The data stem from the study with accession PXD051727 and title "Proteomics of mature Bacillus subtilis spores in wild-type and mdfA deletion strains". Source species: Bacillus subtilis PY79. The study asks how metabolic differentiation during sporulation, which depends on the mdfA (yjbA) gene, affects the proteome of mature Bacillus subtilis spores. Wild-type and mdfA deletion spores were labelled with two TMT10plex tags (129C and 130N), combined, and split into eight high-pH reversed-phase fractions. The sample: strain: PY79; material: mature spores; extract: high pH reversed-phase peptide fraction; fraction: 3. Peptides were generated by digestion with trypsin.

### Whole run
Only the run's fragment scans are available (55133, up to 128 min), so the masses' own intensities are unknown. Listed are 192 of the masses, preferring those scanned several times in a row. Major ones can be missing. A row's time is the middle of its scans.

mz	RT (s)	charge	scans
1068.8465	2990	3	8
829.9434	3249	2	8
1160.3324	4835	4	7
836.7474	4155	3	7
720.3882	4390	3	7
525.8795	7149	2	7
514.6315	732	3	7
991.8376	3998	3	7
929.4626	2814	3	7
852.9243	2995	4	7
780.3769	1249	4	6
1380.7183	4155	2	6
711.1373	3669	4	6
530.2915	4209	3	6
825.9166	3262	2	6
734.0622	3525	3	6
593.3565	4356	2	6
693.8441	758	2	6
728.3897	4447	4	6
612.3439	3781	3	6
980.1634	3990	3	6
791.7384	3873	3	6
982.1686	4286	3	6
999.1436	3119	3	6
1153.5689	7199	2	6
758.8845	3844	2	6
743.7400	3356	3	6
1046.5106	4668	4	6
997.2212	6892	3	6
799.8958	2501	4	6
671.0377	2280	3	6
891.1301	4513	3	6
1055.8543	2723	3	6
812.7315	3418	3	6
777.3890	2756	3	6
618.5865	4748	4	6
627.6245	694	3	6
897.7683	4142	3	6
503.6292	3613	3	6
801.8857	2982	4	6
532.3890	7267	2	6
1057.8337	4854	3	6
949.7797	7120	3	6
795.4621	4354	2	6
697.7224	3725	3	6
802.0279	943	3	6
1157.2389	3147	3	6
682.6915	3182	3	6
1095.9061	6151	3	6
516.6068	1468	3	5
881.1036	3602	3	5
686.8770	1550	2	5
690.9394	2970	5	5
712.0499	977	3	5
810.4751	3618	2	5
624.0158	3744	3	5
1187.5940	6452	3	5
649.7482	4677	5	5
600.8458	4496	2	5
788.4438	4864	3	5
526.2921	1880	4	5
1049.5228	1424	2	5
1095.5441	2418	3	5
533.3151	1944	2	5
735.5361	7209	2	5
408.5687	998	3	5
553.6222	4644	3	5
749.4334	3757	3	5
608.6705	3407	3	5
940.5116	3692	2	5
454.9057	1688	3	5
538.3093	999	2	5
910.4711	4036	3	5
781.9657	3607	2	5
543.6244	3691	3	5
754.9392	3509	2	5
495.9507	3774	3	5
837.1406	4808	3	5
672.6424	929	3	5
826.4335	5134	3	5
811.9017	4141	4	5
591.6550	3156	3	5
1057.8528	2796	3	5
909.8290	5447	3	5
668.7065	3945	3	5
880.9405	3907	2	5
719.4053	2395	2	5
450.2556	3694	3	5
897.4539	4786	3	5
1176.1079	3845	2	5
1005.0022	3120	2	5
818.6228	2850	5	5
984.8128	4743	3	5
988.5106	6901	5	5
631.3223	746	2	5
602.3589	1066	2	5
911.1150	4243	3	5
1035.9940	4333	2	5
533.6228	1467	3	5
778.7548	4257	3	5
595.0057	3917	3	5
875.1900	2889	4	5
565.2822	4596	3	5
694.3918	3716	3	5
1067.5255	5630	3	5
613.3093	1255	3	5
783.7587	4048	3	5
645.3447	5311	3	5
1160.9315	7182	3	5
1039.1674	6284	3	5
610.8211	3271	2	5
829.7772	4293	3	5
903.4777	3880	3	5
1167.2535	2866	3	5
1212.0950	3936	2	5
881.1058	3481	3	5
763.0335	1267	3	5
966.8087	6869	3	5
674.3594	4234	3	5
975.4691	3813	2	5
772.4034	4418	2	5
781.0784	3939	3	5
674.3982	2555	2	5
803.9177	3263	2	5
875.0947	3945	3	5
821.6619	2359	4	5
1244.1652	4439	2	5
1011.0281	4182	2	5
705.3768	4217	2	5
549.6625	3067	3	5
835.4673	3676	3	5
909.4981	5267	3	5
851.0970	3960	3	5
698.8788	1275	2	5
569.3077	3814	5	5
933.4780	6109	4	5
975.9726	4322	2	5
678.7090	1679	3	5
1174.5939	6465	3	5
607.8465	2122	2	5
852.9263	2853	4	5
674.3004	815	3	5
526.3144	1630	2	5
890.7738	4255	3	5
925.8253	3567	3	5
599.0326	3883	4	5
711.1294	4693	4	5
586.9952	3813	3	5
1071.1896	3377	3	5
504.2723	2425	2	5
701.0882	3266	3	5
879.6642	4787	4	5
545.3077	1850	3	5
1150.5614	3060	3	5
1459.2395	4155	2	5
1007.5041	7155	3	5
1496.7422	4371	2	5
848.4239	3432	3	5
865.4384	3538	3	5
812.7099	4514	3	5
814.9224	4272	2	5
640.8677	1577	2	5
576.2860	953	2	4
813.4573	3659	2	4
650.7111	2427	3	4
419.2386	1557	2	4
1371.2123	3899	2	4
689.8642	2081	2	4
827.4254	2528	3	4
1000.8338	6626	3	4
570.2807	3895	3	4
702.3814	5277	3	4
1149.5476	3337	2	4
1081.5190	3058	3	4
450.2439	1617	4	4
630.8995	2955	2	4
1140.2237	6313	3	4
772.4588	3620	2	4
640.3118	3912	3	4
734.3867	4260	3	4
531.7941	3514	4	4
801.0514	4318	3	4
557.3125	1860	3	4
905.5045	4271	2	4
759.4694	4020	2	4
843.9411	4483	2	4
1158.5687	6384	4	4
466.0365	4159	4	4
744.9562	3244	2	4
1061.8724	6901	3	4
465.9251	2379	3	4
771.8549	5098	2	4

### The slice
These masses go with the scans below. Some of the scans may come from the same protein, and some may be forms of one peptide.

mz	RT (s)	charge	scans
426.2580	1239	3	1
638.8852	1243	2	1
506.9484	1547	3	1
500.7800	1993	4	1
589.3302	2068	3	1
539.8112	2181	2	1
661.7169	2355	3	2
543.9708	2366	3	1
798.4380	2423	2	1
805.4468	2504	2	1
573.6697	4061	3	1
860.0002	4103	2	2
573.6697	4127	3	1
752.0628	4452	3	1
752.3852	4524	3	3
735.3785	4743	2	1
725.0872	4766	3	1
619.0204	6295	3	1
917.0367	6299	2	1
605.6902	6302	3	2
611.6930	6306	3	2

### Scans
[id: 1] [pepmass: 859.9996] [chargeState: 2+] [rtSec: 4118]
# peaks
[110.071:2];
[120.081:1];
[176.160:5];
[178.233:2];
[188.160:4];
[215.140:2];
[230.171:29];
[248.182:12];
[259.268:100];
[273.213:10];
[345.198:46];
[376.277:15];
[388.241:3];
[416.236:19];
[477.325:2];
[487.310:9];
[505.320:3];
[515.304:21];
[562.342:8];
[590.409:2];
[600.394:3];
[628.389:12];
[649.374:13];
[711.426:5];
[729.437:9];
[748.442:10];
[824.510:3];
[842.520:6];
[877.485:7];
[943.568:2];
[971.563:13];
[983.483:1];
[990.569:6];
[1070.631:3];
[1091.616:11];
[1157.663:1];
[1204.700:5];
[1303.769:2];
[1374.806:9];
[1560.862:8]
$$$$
Best hit: [TMT6plex]-N[Deamidated]AVITLEVSGEK[TMT6plex] (0.99)
Fragment assignments: internal IT = 215.140, intact tag = 230.171, b_1+ = 345.198, y_1+ = 376.277, a_2+ = 388.241, b_2+ = 416.236, a_3+ = 487.310, y_2+ = 505.320, b_3+ = 515.304, y_3+ = 562.342, a_4+ = 600.394, b_4+ = 628.389, y_4+ = 649.374, b_5-H2O+ = 711.426, b_5+ = 729.437, y_5+ = 748.442, b_6-H2O+ = 824.510, b_6+ = 842.520, y_6+ = 877.485, a_7+ = 943.568, b_7+ = 971.563, y_7+ = 990.569, b_8+ = 1070.631, y_8+ = 1091.616, b_9+ = 1157.663, y_9+ = 1204.700, y_10+ = 1303.769, y_11+ = 1374.806

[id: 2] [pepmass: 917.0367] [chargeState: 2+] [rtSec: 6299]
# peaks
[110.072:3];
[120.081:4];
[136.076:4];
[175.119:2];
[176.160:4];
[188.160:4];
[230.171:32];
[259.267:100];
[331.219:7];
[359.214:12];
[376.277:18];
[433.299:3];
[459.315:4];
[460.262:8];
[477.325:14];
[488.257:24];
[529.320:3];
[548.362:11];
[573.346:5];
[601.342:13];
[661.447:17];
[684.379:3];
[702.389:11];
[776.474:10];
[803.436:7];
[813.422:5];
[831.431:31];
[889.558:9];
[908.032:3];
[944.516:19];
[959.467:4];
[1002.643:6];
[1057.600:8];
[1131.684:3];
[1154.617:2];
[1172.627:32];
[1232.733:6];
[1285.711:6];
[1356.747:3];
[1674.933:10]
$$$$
Best hit: [TMT6plex]-EELTELLDLATK[TMT6plex] (0.99)
Fragment assignments: intact tag = 230.171, a_1+ = 331.219, b_1+ = 359.214, y_1+ = 376.277, y_2-H2O+ = 459.315, a_2+ = 460.262, y_2+ = 477.325, b_2+ = 488.257, y_3+ = 548.362, a_3+ = 573.346, b_3+ = 601.342, y_4+ = 661.447, b_4-H2O+ = 684.379, b_4+ = 702.389, y_5+ = 776.474, a_5+ = 803.436, b_5-H2O+ = 813.422, b_5+ = 831.431, y_6+ = 889.558, precursor-H2O++ = 908.032, b_6+ = 944.516, y_7+ = 1002.643, b_7+ = 1057.600, y_8+ = 1131.684, b_8-H2O+ = 1154.617, b_8+ = 1172.627, y_9+ = 1232.733, b_9+ = 1285.711, b_10+ = 1356.747

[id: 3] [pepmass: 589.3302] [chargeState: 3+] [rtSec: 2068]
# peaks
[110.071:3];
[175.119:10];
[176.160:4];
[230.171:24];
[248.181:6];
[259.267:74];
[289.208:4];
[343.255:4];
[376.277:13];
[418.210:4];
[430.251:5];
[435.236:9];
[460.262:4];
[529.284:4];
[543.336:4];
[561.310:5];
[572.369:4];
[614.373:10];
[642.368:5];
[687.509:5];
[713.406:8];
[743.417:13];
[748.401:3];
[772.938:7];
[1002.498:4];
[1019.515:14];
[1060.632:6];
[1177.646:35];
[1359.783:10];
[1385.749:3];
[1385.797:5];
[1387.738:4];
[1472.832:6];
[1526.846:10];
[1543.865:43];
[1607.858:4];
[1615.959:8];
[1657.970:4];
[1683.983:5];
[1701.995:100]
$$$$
Best hit: [TMT6plex]-SM[Oxidation]EIAINETK[TMT6plex]R (0.60)
Fragment assignments: y_1+ = 175.119, intact tag = 230.171, a_1+ = 289.208, y_5-NH3++ = 430.251, b_3-CH4SO+ = 529.284, b_4-CH4SO+ = 642.368, b_5-CH4SO+ = 713.406, y_7+ = 1060.632, y_10-CH4SO+ = 1385.797

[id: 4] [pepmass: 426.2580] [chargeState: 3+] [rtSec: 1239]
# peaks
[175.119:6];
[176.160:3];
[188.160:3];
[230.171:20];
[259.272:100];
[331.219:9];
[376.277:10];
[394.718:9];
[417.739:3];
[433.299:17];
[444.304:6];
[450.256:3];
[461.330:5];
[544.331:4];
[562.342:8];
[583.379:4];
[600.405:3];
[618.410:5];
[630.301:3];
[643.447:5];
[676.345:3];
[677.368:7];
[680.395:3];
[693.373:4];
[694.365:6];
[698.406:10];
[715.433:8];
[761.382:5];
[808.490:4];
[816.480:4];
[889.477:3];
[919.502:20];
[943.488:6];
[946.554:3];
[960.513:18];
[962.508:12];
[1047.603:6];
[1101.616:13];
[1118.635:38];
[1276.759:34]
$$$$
Best hit: [TMT6plex]-TLRDEGK[TMT6plex] (0.99)
Fragment assignments: intact tag = 230.171, b_1+ = 331.219, y_1+ = 376.277, y_2+ = 433.299, b_2+ = 444.304, y_3-H2O+ = 544.331, y_3+ = 562.342, b_3-NH3+ = 583.379, b_3+ = 600.405, y_4+ = 677.368, b_4-NH3+ = 698.406, b_4+ = 715.433, y_6+ = 946.554, precursor+ = 1276.759

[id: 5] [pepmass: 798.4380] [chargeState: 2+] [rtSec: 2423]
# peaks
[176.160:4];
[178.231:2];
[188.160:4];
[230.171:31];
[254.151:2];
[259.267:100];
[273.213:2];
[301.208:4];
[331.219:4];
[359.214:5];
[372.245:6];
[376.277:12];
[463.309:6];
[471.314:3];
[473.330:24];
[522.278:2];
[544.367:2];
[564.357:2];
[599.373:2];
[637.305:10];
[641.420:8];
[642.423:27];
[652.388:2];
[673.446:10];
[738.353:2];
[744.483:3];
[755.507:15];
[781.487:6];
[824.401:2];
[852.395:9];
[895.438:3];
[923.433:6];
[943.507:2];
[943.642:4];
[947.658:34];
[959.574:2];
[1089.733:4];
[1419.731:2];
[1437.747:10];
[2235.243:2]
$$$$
Best hit: [TMT6plex]-EYDTNAPISK[TMT6plex] (0.99)
Fragment assignments: intact tag = 230.171, a_1+ = 331.219, b_1+ = 359.214, y_1+ = 376.277, y_2+ = 463.309, b_2+ = 522.278, b_3+ = 637.305, y_4+ = 673.446, b_4+ = 738.353, y_5+ = 744.483, a_5+ = 824.401, b_5+ = 852.395, a_6+ = 895.438, b_6+ = 923.433, y_7+ = 959.574

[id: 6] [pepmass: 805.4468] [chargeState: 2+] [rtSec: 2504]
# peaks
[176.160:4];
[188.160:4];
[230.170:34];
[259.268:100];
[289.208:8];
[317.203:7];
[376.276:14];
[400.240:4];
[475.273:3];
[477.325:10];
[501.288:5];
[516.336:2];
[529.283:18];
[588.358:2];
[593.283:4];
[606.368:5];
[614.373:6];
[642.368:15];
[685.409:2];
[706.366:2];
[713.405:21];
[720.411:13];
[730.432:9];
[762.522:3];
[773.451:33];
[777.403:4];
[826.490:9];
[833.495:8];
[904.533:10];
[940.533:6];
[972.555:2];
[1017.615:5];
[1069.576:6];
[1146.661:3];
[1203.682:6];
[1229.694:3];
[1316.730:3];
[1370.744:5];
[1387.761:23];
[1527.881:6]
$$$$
Best hit: [TMT6plex]-SM[Oxidation]EIAINETK[TMT6plex] (0.99)
Fragment assignments: intact tag = 230.170, a_1+ = 289.208, b_1+ = 317.203, y_1+ = 376.276, b_2-CH4SO+ = 400.240, y_2+ = 477.325, b_3-CH4SO+ = 529.283, y_3-H2O+ = 588.358, b_3+ = 593.283, y_3+ = 606.368, b_4-CH4SO+ = 642.368, b_4+ = 706.366, b_5-CH4SO+ = 713.405, y_4+ = 720.411, precursor-CH4SO++ = 773.451, b_5+ = 777.403, b_6-CH4SO+ = 826.490, y_5+ = 833.495, y_6+ = 904.533, b_7-CH4SO+ = 940.533, y_7+ = 1017.615, b_8-CH4SO+ = 1069.576, y_8+ = 1146.661, y_9-CH4SO+ = 1229.694

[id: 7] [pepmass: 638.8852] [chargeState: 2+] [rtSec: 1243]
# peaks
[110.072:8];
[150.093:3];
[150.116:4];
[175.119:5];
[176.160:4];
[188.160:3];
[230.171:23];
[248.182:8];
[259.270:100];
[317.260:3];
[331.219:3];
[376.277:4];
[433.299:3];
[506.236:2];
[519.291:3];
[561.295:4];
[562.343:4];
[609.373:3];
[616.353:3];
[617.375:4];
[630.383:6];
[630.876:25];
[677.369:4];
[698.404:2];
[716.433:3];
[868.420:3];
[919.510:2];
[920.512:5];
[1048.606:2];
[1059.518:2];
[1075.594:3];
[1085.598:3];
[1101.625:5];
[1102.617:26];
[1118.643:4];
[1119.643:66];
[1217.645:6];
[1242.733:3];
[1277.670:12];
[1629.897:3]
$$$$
The same neutral mass as scan 4, at another charge and at about the same time. Recurring here: scan 4's b_1+, y_1+, y_2+, y_3+ and y_4+.
Best hit: [TMT6plex]-TLRDEGK[TMT6plex] (0.90)
Fragment assignments: intact tag = 230.171, b_1+ = 331.219, y_1+ = 376.277, y_2+ = 433.299, y_3+ = 562.343, y_4+ = 677.369, b_4-NH3+ = 698.404

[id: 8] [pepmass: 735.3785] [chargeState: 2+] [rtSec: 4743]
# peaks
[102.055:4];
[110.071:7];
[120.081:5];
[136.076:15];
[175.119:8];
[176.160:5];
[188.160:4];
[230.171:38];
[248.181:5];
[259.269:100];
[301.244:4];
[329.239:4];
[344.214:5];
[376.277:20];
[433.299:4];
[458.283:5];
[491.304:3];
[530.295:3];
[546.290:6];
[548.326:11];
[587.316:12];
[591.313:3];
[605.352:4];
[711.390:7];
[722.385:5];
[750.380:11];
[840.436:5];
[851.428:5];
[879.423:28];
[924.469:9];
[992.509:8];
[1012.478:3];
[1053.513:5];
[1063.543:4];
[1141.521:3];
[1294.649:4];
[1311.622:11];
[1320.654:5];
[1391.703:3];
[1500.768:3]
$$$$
Best hit: [TMT6plex]-VEFFGDEIER (0.90)
Fragment assignments: imm. E = 102.055, imm. F = 120.081, y_1+ = 175.119, intact tag = 230.171, a_1+ = 301.244, b_1+ = 329.239, b_2+ = 458.283, y_4+ = 546.290, b_3+ = 605.352, b_6+ = 924.469, y_8+ = 1012.478, b_7+ = 1053.513, y_9+ = 1141.521

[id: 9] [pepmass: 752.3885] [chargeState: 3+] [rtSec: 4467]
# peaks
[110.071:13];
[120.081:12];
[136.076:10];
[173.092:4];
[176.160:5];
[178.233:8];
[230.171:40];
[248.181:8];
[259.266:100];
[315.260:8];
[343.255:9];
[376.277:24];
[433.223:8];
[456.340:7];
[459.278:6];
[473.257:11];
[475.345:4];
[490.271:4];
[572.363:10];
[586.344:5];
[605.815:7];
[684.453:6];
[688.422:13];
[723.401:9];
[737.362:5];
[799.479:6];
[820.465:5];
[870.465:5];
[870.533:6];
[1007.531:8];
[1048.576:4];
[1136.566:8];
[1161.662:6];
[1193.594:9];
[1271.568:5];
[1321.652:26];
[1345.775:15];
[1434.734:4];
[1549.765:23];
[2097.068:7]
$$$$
Best hit: [TMT6plex]-QTLLGQIN[Deamidated]GAYQSEQFAR selected as M+1 (0.25); or [TMT6plex]-QTLLGQIN[Deamidated]GAYQ[Deamidated]SEQFAR (0.05)
Fragment assignments, assuming the first: imm. F = 120.081, imm. Y = 136.076, intact tag = 230.171, b_2+ = 459.278, b_3+ = 572.363, y_6+ = 737.362, b_6+ = 870.533, y_11+ = 1271.568

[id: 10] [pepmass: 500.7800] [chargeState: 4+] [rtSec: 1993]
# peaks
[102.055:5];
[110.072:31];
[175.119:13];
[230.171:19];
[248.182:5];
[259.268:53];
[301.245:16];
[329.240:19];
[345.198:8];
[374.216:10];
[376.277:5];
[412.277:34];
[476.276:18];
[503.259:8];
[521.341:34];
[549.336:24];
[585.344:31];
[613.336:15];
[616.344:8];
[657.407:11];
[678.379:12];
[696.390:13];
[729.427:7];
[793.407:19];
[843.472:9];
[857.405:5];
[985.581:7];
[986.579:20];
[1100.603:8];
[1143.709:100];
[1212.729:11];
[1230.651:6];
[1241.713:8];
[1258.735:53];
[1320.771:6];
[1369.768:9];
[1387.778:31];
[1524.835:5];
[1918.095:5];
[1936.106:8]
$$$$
Best hit: [TMT6plex]-VM[Oxidation]HEN[Deamidated]GK[TMT6plex]LLEAQR (0.99)
Fragment assignments: imm. E = 102.055, imm. H = 110.072, y_1+ = 175.119, intact tag = 230.171, a_1+ = 301.245, b_1+ = 329.240, y_3+ = 374.216, b_2-CH4SO+ = 412.277, b_2+ = 476.276, y_4+ = 503.259, b_3-CH4SO+ = 549.336, a_3+ = 585.344, b_3+ = 613.336, y_5+ = 616.344, b_4-CH4SO+ = 678.379, y_6+ = 729.427, b_5-CH4SO+ = 793.407, b_5+ = 857.405, y_8+ = 1143.709, y_9-NH3+ = 1241.713, y_9+ = 1258.735, b_8-CH4SO+ = 1320.771, y_10-H2O+ = 1369.768, y_10+ = 1387.778, y_11+ = 1524.835

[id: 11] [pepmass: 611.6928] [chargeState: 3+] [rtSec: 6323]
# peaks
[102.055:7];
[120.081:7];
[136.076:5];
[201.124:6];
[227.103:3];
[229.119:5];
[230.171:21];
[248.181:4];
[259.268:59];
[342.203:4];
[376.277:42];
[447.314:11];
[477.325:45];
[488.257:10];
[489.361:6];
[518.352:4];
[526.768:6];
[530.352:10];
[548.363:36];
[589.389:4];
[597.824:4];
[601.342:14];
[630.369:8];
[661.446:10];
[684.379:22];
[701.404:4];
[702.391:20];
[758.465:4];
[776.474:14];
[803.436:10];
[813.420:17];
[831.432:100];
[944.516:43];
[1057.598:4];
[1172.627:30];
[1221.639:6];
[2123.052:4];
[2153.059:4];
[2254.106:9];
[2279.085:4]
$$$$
The same neutral mass as scan 2, at another charge and at about the same time. Shared peaks include scan 2's b_6+, b_7+, b_8+, y_1+, y_2+, y_3+, y_4+ and y_5+.
Best hit: [TMT6plex]-EELTELLDLATK[TMT6plex] (0.99)
Fragment assignments: imm. E = 102.055, internal LD-CO = 201.124, internal LD = 229.119, intact tag = 230.171, internal LLD = 342.203, y_1+ = 376.277, y_2+ = 477.325, b_2+ = 488.257, y_3-H2O+ = 530.352, y_3+ = 548.363, b_3+ = 601.342, y_4+ = 661.446, b_4-H2O+ = 684.379, b_4+ = 702.391, y_5-H2O+ = 758.465, y_5+ = 776.474, a_5+ = 803.436, b_5-H2O+ = 813.420, b_5+ = 831.432, b_6+ = 944.516, b_7+ = 1057.598, b_8+ = 1172.627

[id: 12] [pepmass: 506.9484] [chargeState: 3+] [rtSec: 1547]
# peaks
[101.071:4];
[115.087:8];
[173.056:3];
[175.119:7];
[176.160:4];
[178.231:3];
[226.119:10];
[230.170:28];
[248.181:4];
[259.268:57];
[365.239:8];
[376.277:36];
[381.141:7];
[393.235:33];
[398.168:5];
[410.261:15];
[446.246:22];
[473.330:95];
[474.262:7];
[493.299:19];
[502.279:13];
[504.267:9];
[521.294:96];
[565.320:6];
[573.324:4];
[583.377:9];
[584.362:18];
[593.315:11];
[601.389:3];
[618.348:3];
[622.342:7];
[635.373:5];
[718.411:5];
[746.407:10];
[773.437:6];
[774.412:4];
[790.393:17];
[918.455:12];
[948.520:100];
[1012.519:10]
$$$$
Best hit: [TMT6plex]-YQPQGDQPK[TMT6plex] (0.99)
Fragment assignments: imm. Q = 101.071, internal GD = 173.056, internal QP = 226.119, intact tag = 230.170, a_1+ = 365.239, y_1+ = 376.277, b_1+ = 393.235, internal PQGD = 398.168, y_2+ = 473.330, a_2+ = 493.299, b_2-NH3+ = 504.267, b_2+ = 521.294, y_3-H2O+ = 583.377, y_3-NH3+ = 584.362, y_3+ = 601.389, b_3+ = 618.348, a_4+ = 718.411, b_4+ = 746.407, y_5+ = 773.437, b_6+ = 918.455

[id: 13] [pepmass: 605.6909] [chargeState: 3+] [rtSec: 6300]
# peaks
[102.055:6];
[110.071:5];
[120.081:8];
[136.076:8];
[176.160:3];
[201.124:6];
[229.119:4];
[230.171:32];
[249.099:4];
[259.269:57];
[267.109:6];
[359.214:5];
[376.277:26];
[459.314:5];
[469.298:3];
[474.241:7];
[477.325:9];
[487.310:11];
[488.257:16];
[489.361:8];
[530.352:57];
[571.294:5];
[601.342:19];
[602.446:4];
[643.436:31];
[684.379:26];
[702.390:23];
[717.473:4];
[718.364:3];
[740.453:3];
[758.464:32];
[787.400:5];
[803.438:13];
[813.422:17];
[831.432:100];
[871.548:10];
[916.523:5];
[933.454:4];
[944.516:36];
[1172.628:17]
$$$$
Compared with scan 11, the neutral mass is about 18.01 Da lighter. Recurring here: scan 11's b_2+, b_3+, b_4+, b_5+, b_6+, b_8+ and y_1+. Moved by the same mass: that scan's y_2+ to 459.314, y_3+ to 530.352, y_4+ to 643.436, y_5+ to 758.464.
Best hit: [TMT6plex]-EELTELLDLAT[Dehydrated]K[TMT6plex] (0.80)
Fragment assignments: imm. E = 102.055, internal LD-CO = 201.124, internal LD = 229.119, intact tag = 230.171, b_1+ = 359.214, y_1+ = 376.277, y_2+ = 459.314, b_2+ = 488.257, y_3+ = 530.352, b_3+ = 601.342, y_4+ = 643.436, b_4-H2O+ = 684.379, b_4+ = 702.390, y_5-H2O+ = 740.453, y_5+ = 758.464, a_5+ = 803.438, b_5-H2O+ = 813.422, b_5+ = 831.432, y_6+ = 871.548, a_6+ = 916.523, b_6+ = 944.516, b_8+ = 1172.628

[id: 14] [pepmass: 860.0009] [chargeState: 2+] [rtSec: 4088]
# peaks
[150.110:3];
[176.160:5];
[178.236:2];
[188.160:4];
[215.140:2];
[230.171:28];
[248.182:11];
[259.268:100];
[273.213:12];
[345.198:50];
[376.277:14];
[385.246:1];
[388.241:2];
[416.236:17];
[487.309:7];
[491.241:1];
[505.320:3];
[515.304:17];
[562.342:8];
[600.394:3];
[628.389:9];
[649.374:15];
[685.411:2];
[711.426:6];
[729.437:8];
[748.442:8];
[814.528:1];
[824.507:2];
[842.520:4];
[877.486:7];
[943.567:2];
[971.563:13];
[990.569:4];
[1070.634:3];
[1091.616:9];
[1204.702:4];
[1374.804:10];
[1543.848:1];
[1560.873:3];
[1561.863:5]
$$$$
Same precursor as scan 1. Recurring here: that scan's y_3+, y_4+, y_5+, y_6+, y_7+, y_8+, y_9+ and y_11+.
Best hit: [TMT6plex]-N[Deamidated]AVITLEVSGEK[TMT6plex] (0.99)
Fragment assignments: internal IT = 215.140, intact tag = 230.171, b_1+ = 345.198, y_1+ = 376.277, internal AVIT = 385.246, a_2+ = 388.241, b_2+ = 416.236, a_3+ = 487.309, y_2+ = 505.320, b_3+ = 515.304, y_3+ = 562.342, a_4+ = 600.394, b_4+ = 628.389, y_4+ = 649.374, b_5-H2O+ = 711.426, b_5+ = 729.437, y_5+ = 748.442, a_6+ = 814.528, b_6-H2O+ = 824.507, b_6+ = 842.520, y_6+ = 877.486, a_7+ = 943.567, b_7+ = 971.563, y_7+ = 990.569, b_8+ = 1070.634, y_8+ = 1091.616, y_9+ = 1204.702, y_11+ = 1374.804

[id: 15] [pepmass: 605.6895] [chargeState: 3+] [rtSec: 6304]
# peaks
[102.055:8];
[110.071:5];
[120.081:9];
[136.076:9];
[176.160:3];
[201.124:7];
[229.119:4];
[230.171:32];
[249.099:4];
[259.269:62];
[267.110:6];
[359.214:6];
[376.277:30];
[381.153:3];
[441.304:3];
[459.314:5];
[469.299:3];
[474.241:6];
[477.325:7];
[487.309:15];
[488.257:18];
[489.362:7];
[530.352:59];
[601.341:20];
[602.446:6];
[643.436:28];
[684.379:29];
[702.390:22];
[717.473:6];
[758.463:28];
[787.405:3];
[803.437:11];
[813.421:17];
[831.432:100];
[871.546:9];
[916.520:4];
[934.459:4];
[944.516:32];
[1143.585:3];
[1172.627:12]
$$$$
Compared with scan 11, the neutral mass is about 18.01 Da lighter. Shared peaks include scan 11's b_2+, b_3+, b_4+, b_5+, b_6+, b_8+ and y_1+. Shifted by that mass: scan 11's y_2+ to 459.314, y_3+ to 530.352, y_4+ to 643.436, y_5+ to 758.463.
Best hit: [TMT6plex]-EELTELLDLAT[Dehydrated]K[TMT6plex] (0.90)
Fragment assignments: imm. E = 102.055, internal LD-CO = 201.124, internal LD = 229.119, intact tag = 230.171, b_1+ = 359.214, y_1+ = 376.277, y_2-H2O+ = 441.304, y_2+ = 459.314, b_2+ = 488.257, y_3+ = 530.352, b_3+ = 601.341, y_4+ = 643.436, b_4-H2O+ = 684.379, b_4+ = 702.390, y_5+ = 758.463, a_5+ = 803.437, b_5-H2O+ = 813.421, b_5+ = 831.432, y_6+ = 871.546, a_6+ = 916.520, b_6+ = 944.516, b_8+ = 1172.627

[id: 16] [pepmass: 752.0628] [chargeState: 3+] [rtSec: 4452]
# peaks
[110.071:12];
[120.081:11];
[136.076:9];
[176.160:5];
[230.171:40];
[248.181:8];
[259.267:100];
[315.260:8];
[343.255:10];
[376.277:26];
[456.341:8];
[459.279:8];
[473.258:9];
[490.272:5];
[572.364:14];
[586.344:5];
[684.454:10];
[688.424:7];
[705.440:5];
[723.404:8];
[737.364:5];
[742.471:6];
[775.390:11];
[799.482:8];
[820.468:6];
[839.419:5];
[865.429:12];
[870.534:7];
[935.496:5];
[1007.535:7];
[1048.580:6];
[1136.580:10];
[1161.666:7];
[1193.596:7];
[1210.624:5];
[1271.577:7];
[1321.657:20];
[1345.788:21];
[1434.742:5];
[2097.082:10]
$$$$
Best hit: [TMT6plex]-QTLLGQIN[Deamidated]GAYQSEQFAR (0.85)
Fragment assignments: imm. F = 120.081, imm. Y = 136.076, intact tag = 230.171, b_2+ = 459.279, b_3+ = 572.364, y_6+ = 737.364, b_5+ = 742.471, y_7+ = 865.429, b_6+ = 870.534, y_11+ = 1271.577

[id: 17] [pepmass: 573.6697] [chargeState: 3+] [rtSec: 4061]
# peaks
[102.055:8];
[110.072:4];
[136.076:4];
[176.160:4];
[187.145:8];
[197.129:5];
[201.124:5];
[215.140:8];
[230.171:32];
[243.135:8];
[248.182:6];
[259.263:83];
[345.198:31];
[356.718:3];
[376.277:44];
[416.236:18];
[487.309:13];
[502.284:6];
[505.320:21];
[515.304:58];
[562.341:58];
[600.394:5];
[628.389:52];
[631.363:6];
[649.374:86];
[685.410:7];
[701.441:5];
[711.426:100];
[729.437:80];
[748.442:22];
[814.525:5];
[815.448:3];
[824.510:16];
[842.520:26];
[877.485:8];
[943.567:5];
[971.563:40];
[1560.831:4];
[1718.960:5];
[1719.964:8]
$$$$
Same neutral mass as scan 14, at another charge and at about the same time. Shared peaks include that scan's b_6+, b_7+, y_1+, y_2+, y_3+, y_4+, y_5+ and y_6+.
Best hit: [TMT6plex]-N[Deamidated]AVITLEVSGEK[TMT6plex] (0.99)
Fragment assignments: imm. E = 102.055, internal IT-CO = 187.145, internal IT-H2O = 197.129, internal IT = 215.140, intact tag = 230.171, internal LE = 243.135, b_1+ = 345.198, y_1+ = 376.277, b_2+ = 416.236, a_3+ = 487.309, y_2+ = 505.320, b_3+ = 515.304, y_3+ = 562.341, a_4+ = 600.394, b_4+ = 628.389, y_4-H2O+ = 631.363, y_4+ = 649.374, a_5+ = 701.441, b_5-H2O+ = 711.426, b_5+ = 729.437, y_5+ = 748.442, a_6+ = 814.525, b_6-H2O+ = 824.510, b_6+ = 842.520, y_6+ = 877.485, a_7+ = 943.567, b_7+ = 971.563

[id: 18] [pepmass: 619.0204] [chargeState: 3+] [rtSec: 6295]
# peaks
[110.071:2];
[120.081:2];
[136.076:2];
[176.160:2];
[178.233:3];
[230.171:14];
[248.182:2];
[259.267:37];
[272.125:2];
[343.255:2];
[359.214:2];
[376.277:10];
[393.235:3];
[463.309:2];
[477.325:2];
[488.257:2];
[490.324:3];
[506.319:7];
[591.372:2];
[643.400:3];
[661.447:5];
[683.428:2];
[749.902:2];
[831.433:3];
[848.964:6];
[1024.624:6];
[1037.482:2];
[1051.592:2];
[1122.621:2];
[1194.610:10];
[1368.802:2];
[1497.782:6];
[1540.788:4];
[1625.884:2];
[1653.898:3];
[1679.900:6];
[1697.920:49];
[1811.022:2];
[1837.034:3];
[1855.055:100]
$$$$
Best hit: [TMT6plex]-EELTELLDLATK[TMT6plex], carrying a sodium ion in place of a proton (+21.982 Da) at an undetermined site (0.40)
Fragment assignments: intact tag = 230.171, b_1+ = 359.214, y_1+ = 376.277, y_2+ = 477.325, b_2+ = 488.257, y_4+ = 661.447, b_5+ = 831.433, y_7+ = 1024.624, b_8+ = 1194.610, precursor+ = 1855.055

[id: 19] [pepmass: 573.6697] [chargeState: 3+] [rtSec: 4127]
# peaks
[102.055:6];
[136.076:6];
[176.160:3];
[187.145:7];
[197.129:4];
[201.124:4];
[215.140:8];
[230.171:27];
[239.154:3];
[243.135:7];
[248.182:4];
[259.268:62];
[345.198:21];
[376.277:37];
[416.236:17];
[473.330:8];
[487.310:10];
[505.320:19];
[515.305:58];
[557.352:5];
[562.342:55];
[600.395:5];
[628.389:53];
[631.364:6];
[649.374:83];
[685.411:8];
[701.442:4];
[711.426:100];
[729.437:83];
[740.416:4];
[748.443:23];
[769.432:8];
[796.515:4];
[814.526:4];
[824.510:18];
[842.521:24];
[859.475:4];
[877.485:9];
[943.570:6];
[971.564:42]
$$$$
The same precursor as scan 17. The peaks in common include scan 17's b_6+, b_7+, y_1+, y_2+, y_3+, y_4+, y_5+ and y_6+.
Best hit: [TMT6plex]-N[Deamidated]AVITLEVSGEK[TMT6plex] (0.99)
Fragment assignments: imm. E = 102.055, internal IT-CO = 187.145, internal IT-H2O = 197.129, internal IT = 215.140, intact tag = 230.171, internal LE = 243.135, b_1+ = 345.198, y_1+ = 376.277, b_2+ = 416.236, a_3+ = 487.310, y_2+ = 505.320, b_3+ = 515.305, y_3+ = 562.342, a_4+ = 600.395, b_4+ = 628.389, y_4-H2O+ = 631.364, y_4+ = 649.374, a_5+ = 701.442, b_5-H2O+ = 711.426, b_5+ = 729.437, y_5+ = 748.443, a_6+ = 814.526, b_6-H2O+ = 824.510, b_6+ = 842.521, y_6-H2O+ = 859.475, y_6+ = 877.485, a_7+ = 943.570, b_7+ = 971.564

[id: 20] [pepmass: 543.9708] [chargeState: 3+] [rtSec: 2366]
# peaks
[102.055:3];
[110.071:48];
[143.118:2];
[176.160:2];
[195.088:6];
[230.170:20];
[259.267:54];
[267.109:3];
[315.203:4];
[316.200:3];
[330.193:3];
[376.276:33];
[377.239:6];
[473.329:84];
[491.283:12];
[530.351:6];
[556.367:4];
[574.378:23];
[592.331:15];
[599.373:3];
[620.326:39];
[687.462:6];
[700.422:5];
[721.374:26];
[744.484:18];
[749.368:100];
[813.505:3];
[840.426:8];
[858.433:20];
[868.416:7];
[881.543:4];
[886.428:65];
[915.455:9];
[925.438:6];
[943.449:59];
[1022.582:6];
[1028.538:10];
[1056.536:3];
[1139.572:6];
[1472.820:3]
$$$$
Best hit: [TMT6plex]-FNEEHGITPK[TMT6plex] (0.99)
Fragment assignments: imm. E = 102.055, imm. H = 110.071, internal HG = 195.088, intact tag = 230.170, internal EH = 267.109, y_1+ = 376.276, b_1+ = 377.239, y_2+ = 473.329, b_2+ = 491.283, y_3-H2O+ = 556.367, y_3+ = 574.378, a_3+ = 592.331, b_3+ = 620.326, y_4+ = 687.462, a_4+ = 721.374, y_5+ = 744.484, b_4+ = 749.368, a_5+ = 858.433, b_5-H2O+ = 868.416, y_6+ = 881.543, b_5+ = 886.428, a_6+ = 915.455, b_6-H2O+ = 925.438, b_6+ = 943.449, a_7+ = 1028.538, b_7+ = 1056.536, b_8-H2O+ = 1139.572

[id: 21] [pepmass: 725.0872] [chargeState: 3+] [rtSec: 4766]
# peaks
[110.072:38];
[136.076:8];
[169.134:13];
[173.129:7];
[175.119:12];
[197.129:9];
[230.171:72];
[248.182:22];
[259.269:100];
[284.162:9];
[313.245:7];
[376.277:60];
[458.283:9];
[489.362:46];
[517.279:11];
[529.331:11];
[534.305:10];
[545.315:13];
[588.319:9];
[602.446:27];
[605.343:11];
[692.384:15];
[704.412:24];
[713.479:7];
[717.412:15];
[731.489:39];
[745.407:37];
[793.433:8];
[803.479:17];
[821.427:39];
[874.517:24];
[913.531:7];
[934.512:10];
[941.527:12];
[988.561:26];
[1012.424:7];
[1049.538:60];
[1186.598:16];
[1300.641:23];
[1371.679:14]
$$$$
Best hit: DTGNK[TMT6plex]PVSLDSVELIK[TMT6plex] (0.90)
Fragment assignments: intact tag = 230.171, internal PVS = 284.162, y_1+ = 376.277, y_2+ = 489.362, internal GNK[TMT6plex] = 529.331, y_3+ = 602.446, y_4-H2O+ = 713.479, a_5+ = 717.412, y_4+ = 731.489, b_5+ = 745.407, a_7+ = 913.531, b_7+ = 941.527

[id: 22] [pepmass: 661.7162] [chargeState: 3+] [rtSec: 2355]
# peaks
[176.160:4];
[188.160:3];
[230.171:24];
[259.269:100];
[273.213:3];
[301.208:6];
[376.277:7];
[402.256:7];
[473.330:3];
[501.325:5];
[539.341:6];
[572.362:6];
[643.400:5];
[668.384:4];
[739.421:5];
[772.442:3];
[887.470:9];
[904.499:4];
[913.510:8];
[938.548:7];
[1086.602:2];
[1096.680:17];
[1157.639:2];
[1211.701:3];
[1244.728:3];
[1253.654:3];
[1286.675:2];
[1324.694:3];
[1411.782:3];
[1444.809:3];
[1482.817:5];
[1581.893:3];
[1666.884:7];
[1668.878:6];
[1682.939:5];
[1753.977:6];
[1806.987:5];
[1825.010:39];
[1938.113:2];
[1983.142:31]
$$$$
Best hit: [TMT6plex]-ATVAAEDK[TMT6plex]AEYK[TMT6plex] (0.99)
Fragment assignments: intact tag = 230.171, a_1+ = 273.213, b_1+ = 301.208, y_1+ = 376.277, b_2+ = 402.256, a_3+ = 473.330, b_3+ = 501.325, y_2+ = 539.341, b_4+ = 572.362, b_5+ = 643.400, y_3+ = 668.384, y_4+ = 739.421, b_6+ = 772.442, b_7+ = 887.470, y_5+ = 1096.680, y_6+ = 1211.701, b_8+ = 1244.728, y_8+ = 1411.782, b_10+ = 1444.809, y_9+ = 1482.817, y_10+ = 1581.893, y_11+ = 1682.939, precursor+ = 1983.142

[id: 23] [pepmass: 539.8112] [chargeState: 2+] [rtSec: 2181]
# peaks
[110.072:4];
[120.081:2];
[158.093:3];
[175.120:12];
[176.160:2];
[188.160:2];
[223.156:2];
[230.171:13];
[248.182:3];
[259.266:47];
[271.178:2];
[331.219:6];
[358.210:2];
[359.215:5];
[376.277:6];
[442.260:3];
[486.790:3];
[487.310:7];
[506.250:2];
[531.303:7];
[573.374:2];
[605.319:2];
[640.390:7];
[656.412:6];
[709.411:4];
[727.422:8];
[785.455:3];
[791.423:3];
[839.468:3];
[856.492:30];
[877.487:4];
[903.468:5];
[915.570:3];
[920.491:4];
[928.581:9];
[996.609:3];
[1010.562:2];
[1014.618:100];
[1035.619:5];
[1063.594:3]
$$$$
Best hit: [TMT6plex]-EM[Oxidation]VVSLR (0.90)
Fragment assignments: y_1-NH3+ = 158.093, y_1+ = 175.120, intact tag = 230.171, y_2-NH3+ = 271.178, a_1+ = 331.219, y_3-NH3+ = 358.210, b_1+ = 359.215, b_2+ = 506.250, precursor-NH3++ = 531.303, y_5+ = 573.374, b_3+ = 605.319, b_4-CH4SO+ = 640.390, y_6-CH4SO+ = 656.412, b_5-CH4SO+ = 727.422, b_5+ = 791.423

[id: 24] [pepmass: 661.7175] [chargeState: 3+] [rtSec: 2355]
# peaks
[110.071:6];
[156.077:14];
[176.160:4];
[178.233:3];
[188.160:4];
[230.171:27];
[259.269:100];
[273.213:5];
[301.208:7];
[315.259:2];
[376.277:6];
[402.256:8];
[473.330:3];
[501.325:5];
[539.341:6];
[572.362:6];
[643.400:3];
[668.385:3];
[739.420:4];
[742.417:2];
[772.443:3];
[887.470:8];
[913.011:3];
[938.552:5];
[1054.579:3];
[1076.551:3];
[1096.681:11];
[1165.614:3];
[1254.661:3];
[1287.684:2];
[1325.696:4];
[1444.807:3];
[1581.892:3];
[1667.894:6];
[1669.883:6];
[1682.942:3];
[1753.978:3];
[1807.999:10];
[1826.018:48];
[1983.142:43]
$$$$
The same precursor as scan 22 and at about the same time. Shared peaks include that scan's b_10+, y_1+, y_2+, y_3+, y_4+, y_5+, y_10+ and y_11+.
Best hit: [TMT6plex]-ATVAAEDK[TMT6plex]AEYK[TMT6plex] (0.99)
Fragment assignments: intact tag = 230.171, a_1+ = 273.213, b_1+ = 301.208, y_1+ = 376.277, b_2+ = 402.256, a_3+ = 473.330, b_3+ = 501.325, y_2+ = 539.341, b_4+ = 572.362, b_5+ = 643.400, y_3+ = 668.385, y_4+ = 739.420, b_6+ = 772.443, b_7+ = 887.470, y_5+ = 1096.681, b_10+ = 1444.807, y_10+ = 1581.892, y_11+ = 1682.942, precursor+ = 1983.142

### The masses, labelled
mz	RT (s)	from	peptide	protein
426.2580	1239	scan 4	[TMT6plex]-TLRDEGK[TMT6plex]	ctc
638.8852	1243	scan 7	[TMT6plex]-TLRDEGK[TMT6plex]	ctc
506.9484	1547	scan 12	[TMT6plex]-YQPQGDQPK[TMT6plex]	uvrB
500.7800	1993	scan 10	[TMT6plex]-VM[Oxidation]HEN[Deamidated]GK[TMT6plex]LLEAQR	uvrB
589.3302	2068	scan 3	[TMT6plex]-SM[Oxidation]EIAINETK[TMT6plex]R (uncertain)	uvrB, if the peptide is right
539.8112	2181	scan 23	[TMT6plex]-EM[Oxidation]VVSLR	uvrB
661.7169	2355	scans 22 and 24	[TMT6plex]-ATVAAEDK[TMT6plex]AEYK[TMT6plex]	uvrB
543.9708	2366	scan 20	[TMT6plex]-FNEEHGITPK[TMT6plex]	uvrB
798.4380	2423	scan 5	[TMT6plex]-EYDTNAPISK[TMT6plex]	yodC
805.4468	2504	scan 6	[TMT6plex]-SM[Oxidation]EIAINETK[TMT6plex]	uvrB
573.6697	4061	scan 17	[TMT6plex]-N[Deamidated]AVITLEVSGEK[TMT6plex]	ctc
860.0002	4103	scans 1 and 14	[TMT6plex]-N[Deamidated]AVITLEVSGEK[TMT6plex]	ctc
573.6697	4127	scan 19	[TMT6plex]-N[Deamidated]AVITLEVSGEK[TMT6plex]	ctc
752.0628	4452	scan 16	[TMT6plex]-QTLLGQIN[Deamidated]GAYQSEQFAR	yodC
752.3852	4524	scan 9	[TMT6plex]-QTLLGQIN[Deamidated]GAYQSEQFAR selected as M+1 (only a guess)	yodC, if the peptide is right
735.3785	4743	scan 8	[TMT6plex]-VEFFGDEIER	uvrB
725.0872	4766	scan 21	DTGNK[TMT6plex]PVSLDSVELIK[TMT6plex]	ctc
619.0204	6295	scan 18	[TMT6plex]-EELTELLDLATK[TMT6plex] and a sodium ion in place of a proton (+21.982 Da), position not fixed by the fragments (only a guess)	yodC, if the peptide is right
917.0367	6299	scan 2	[TMT6plex]-EELTELLDLATK[TMT6plex]	yodC
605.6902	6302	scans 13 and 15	[TMT6plex]-EELTELLDLAT[Dehydrated]K[TMT6plex]	yodC
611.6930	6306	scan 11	[TMT6plex]-EELTELLDLATK[TMT6plex]	yodC

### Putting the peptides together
- Scans 1, 4, 7, 14, 17, 19 and 21: 3 peptides of General stress protein Ctc (ctc, P14194). These scans cover residues 34-68 of its 204 residues.
- Scans 2, 5, 11, 15 and 16: 3 peptides of Putative NAD(P)H nitroreductase YodC (yodC, P81102). These scans cover residues 16-37 and 109-126 of its 202 residues. Scans 9, 13 and 18 may belong here too.
- Scans 6, 8, 10, 12, 20, 22, 23 and 24: 7 peptides of UvrABC system protein B (uvrB, P37954). These scans cover residues 11-19, 156-162, 214-223, 273-285, 559-568, 577-586 and 598-609 of its 661 residues. Scan 3 may belong here too.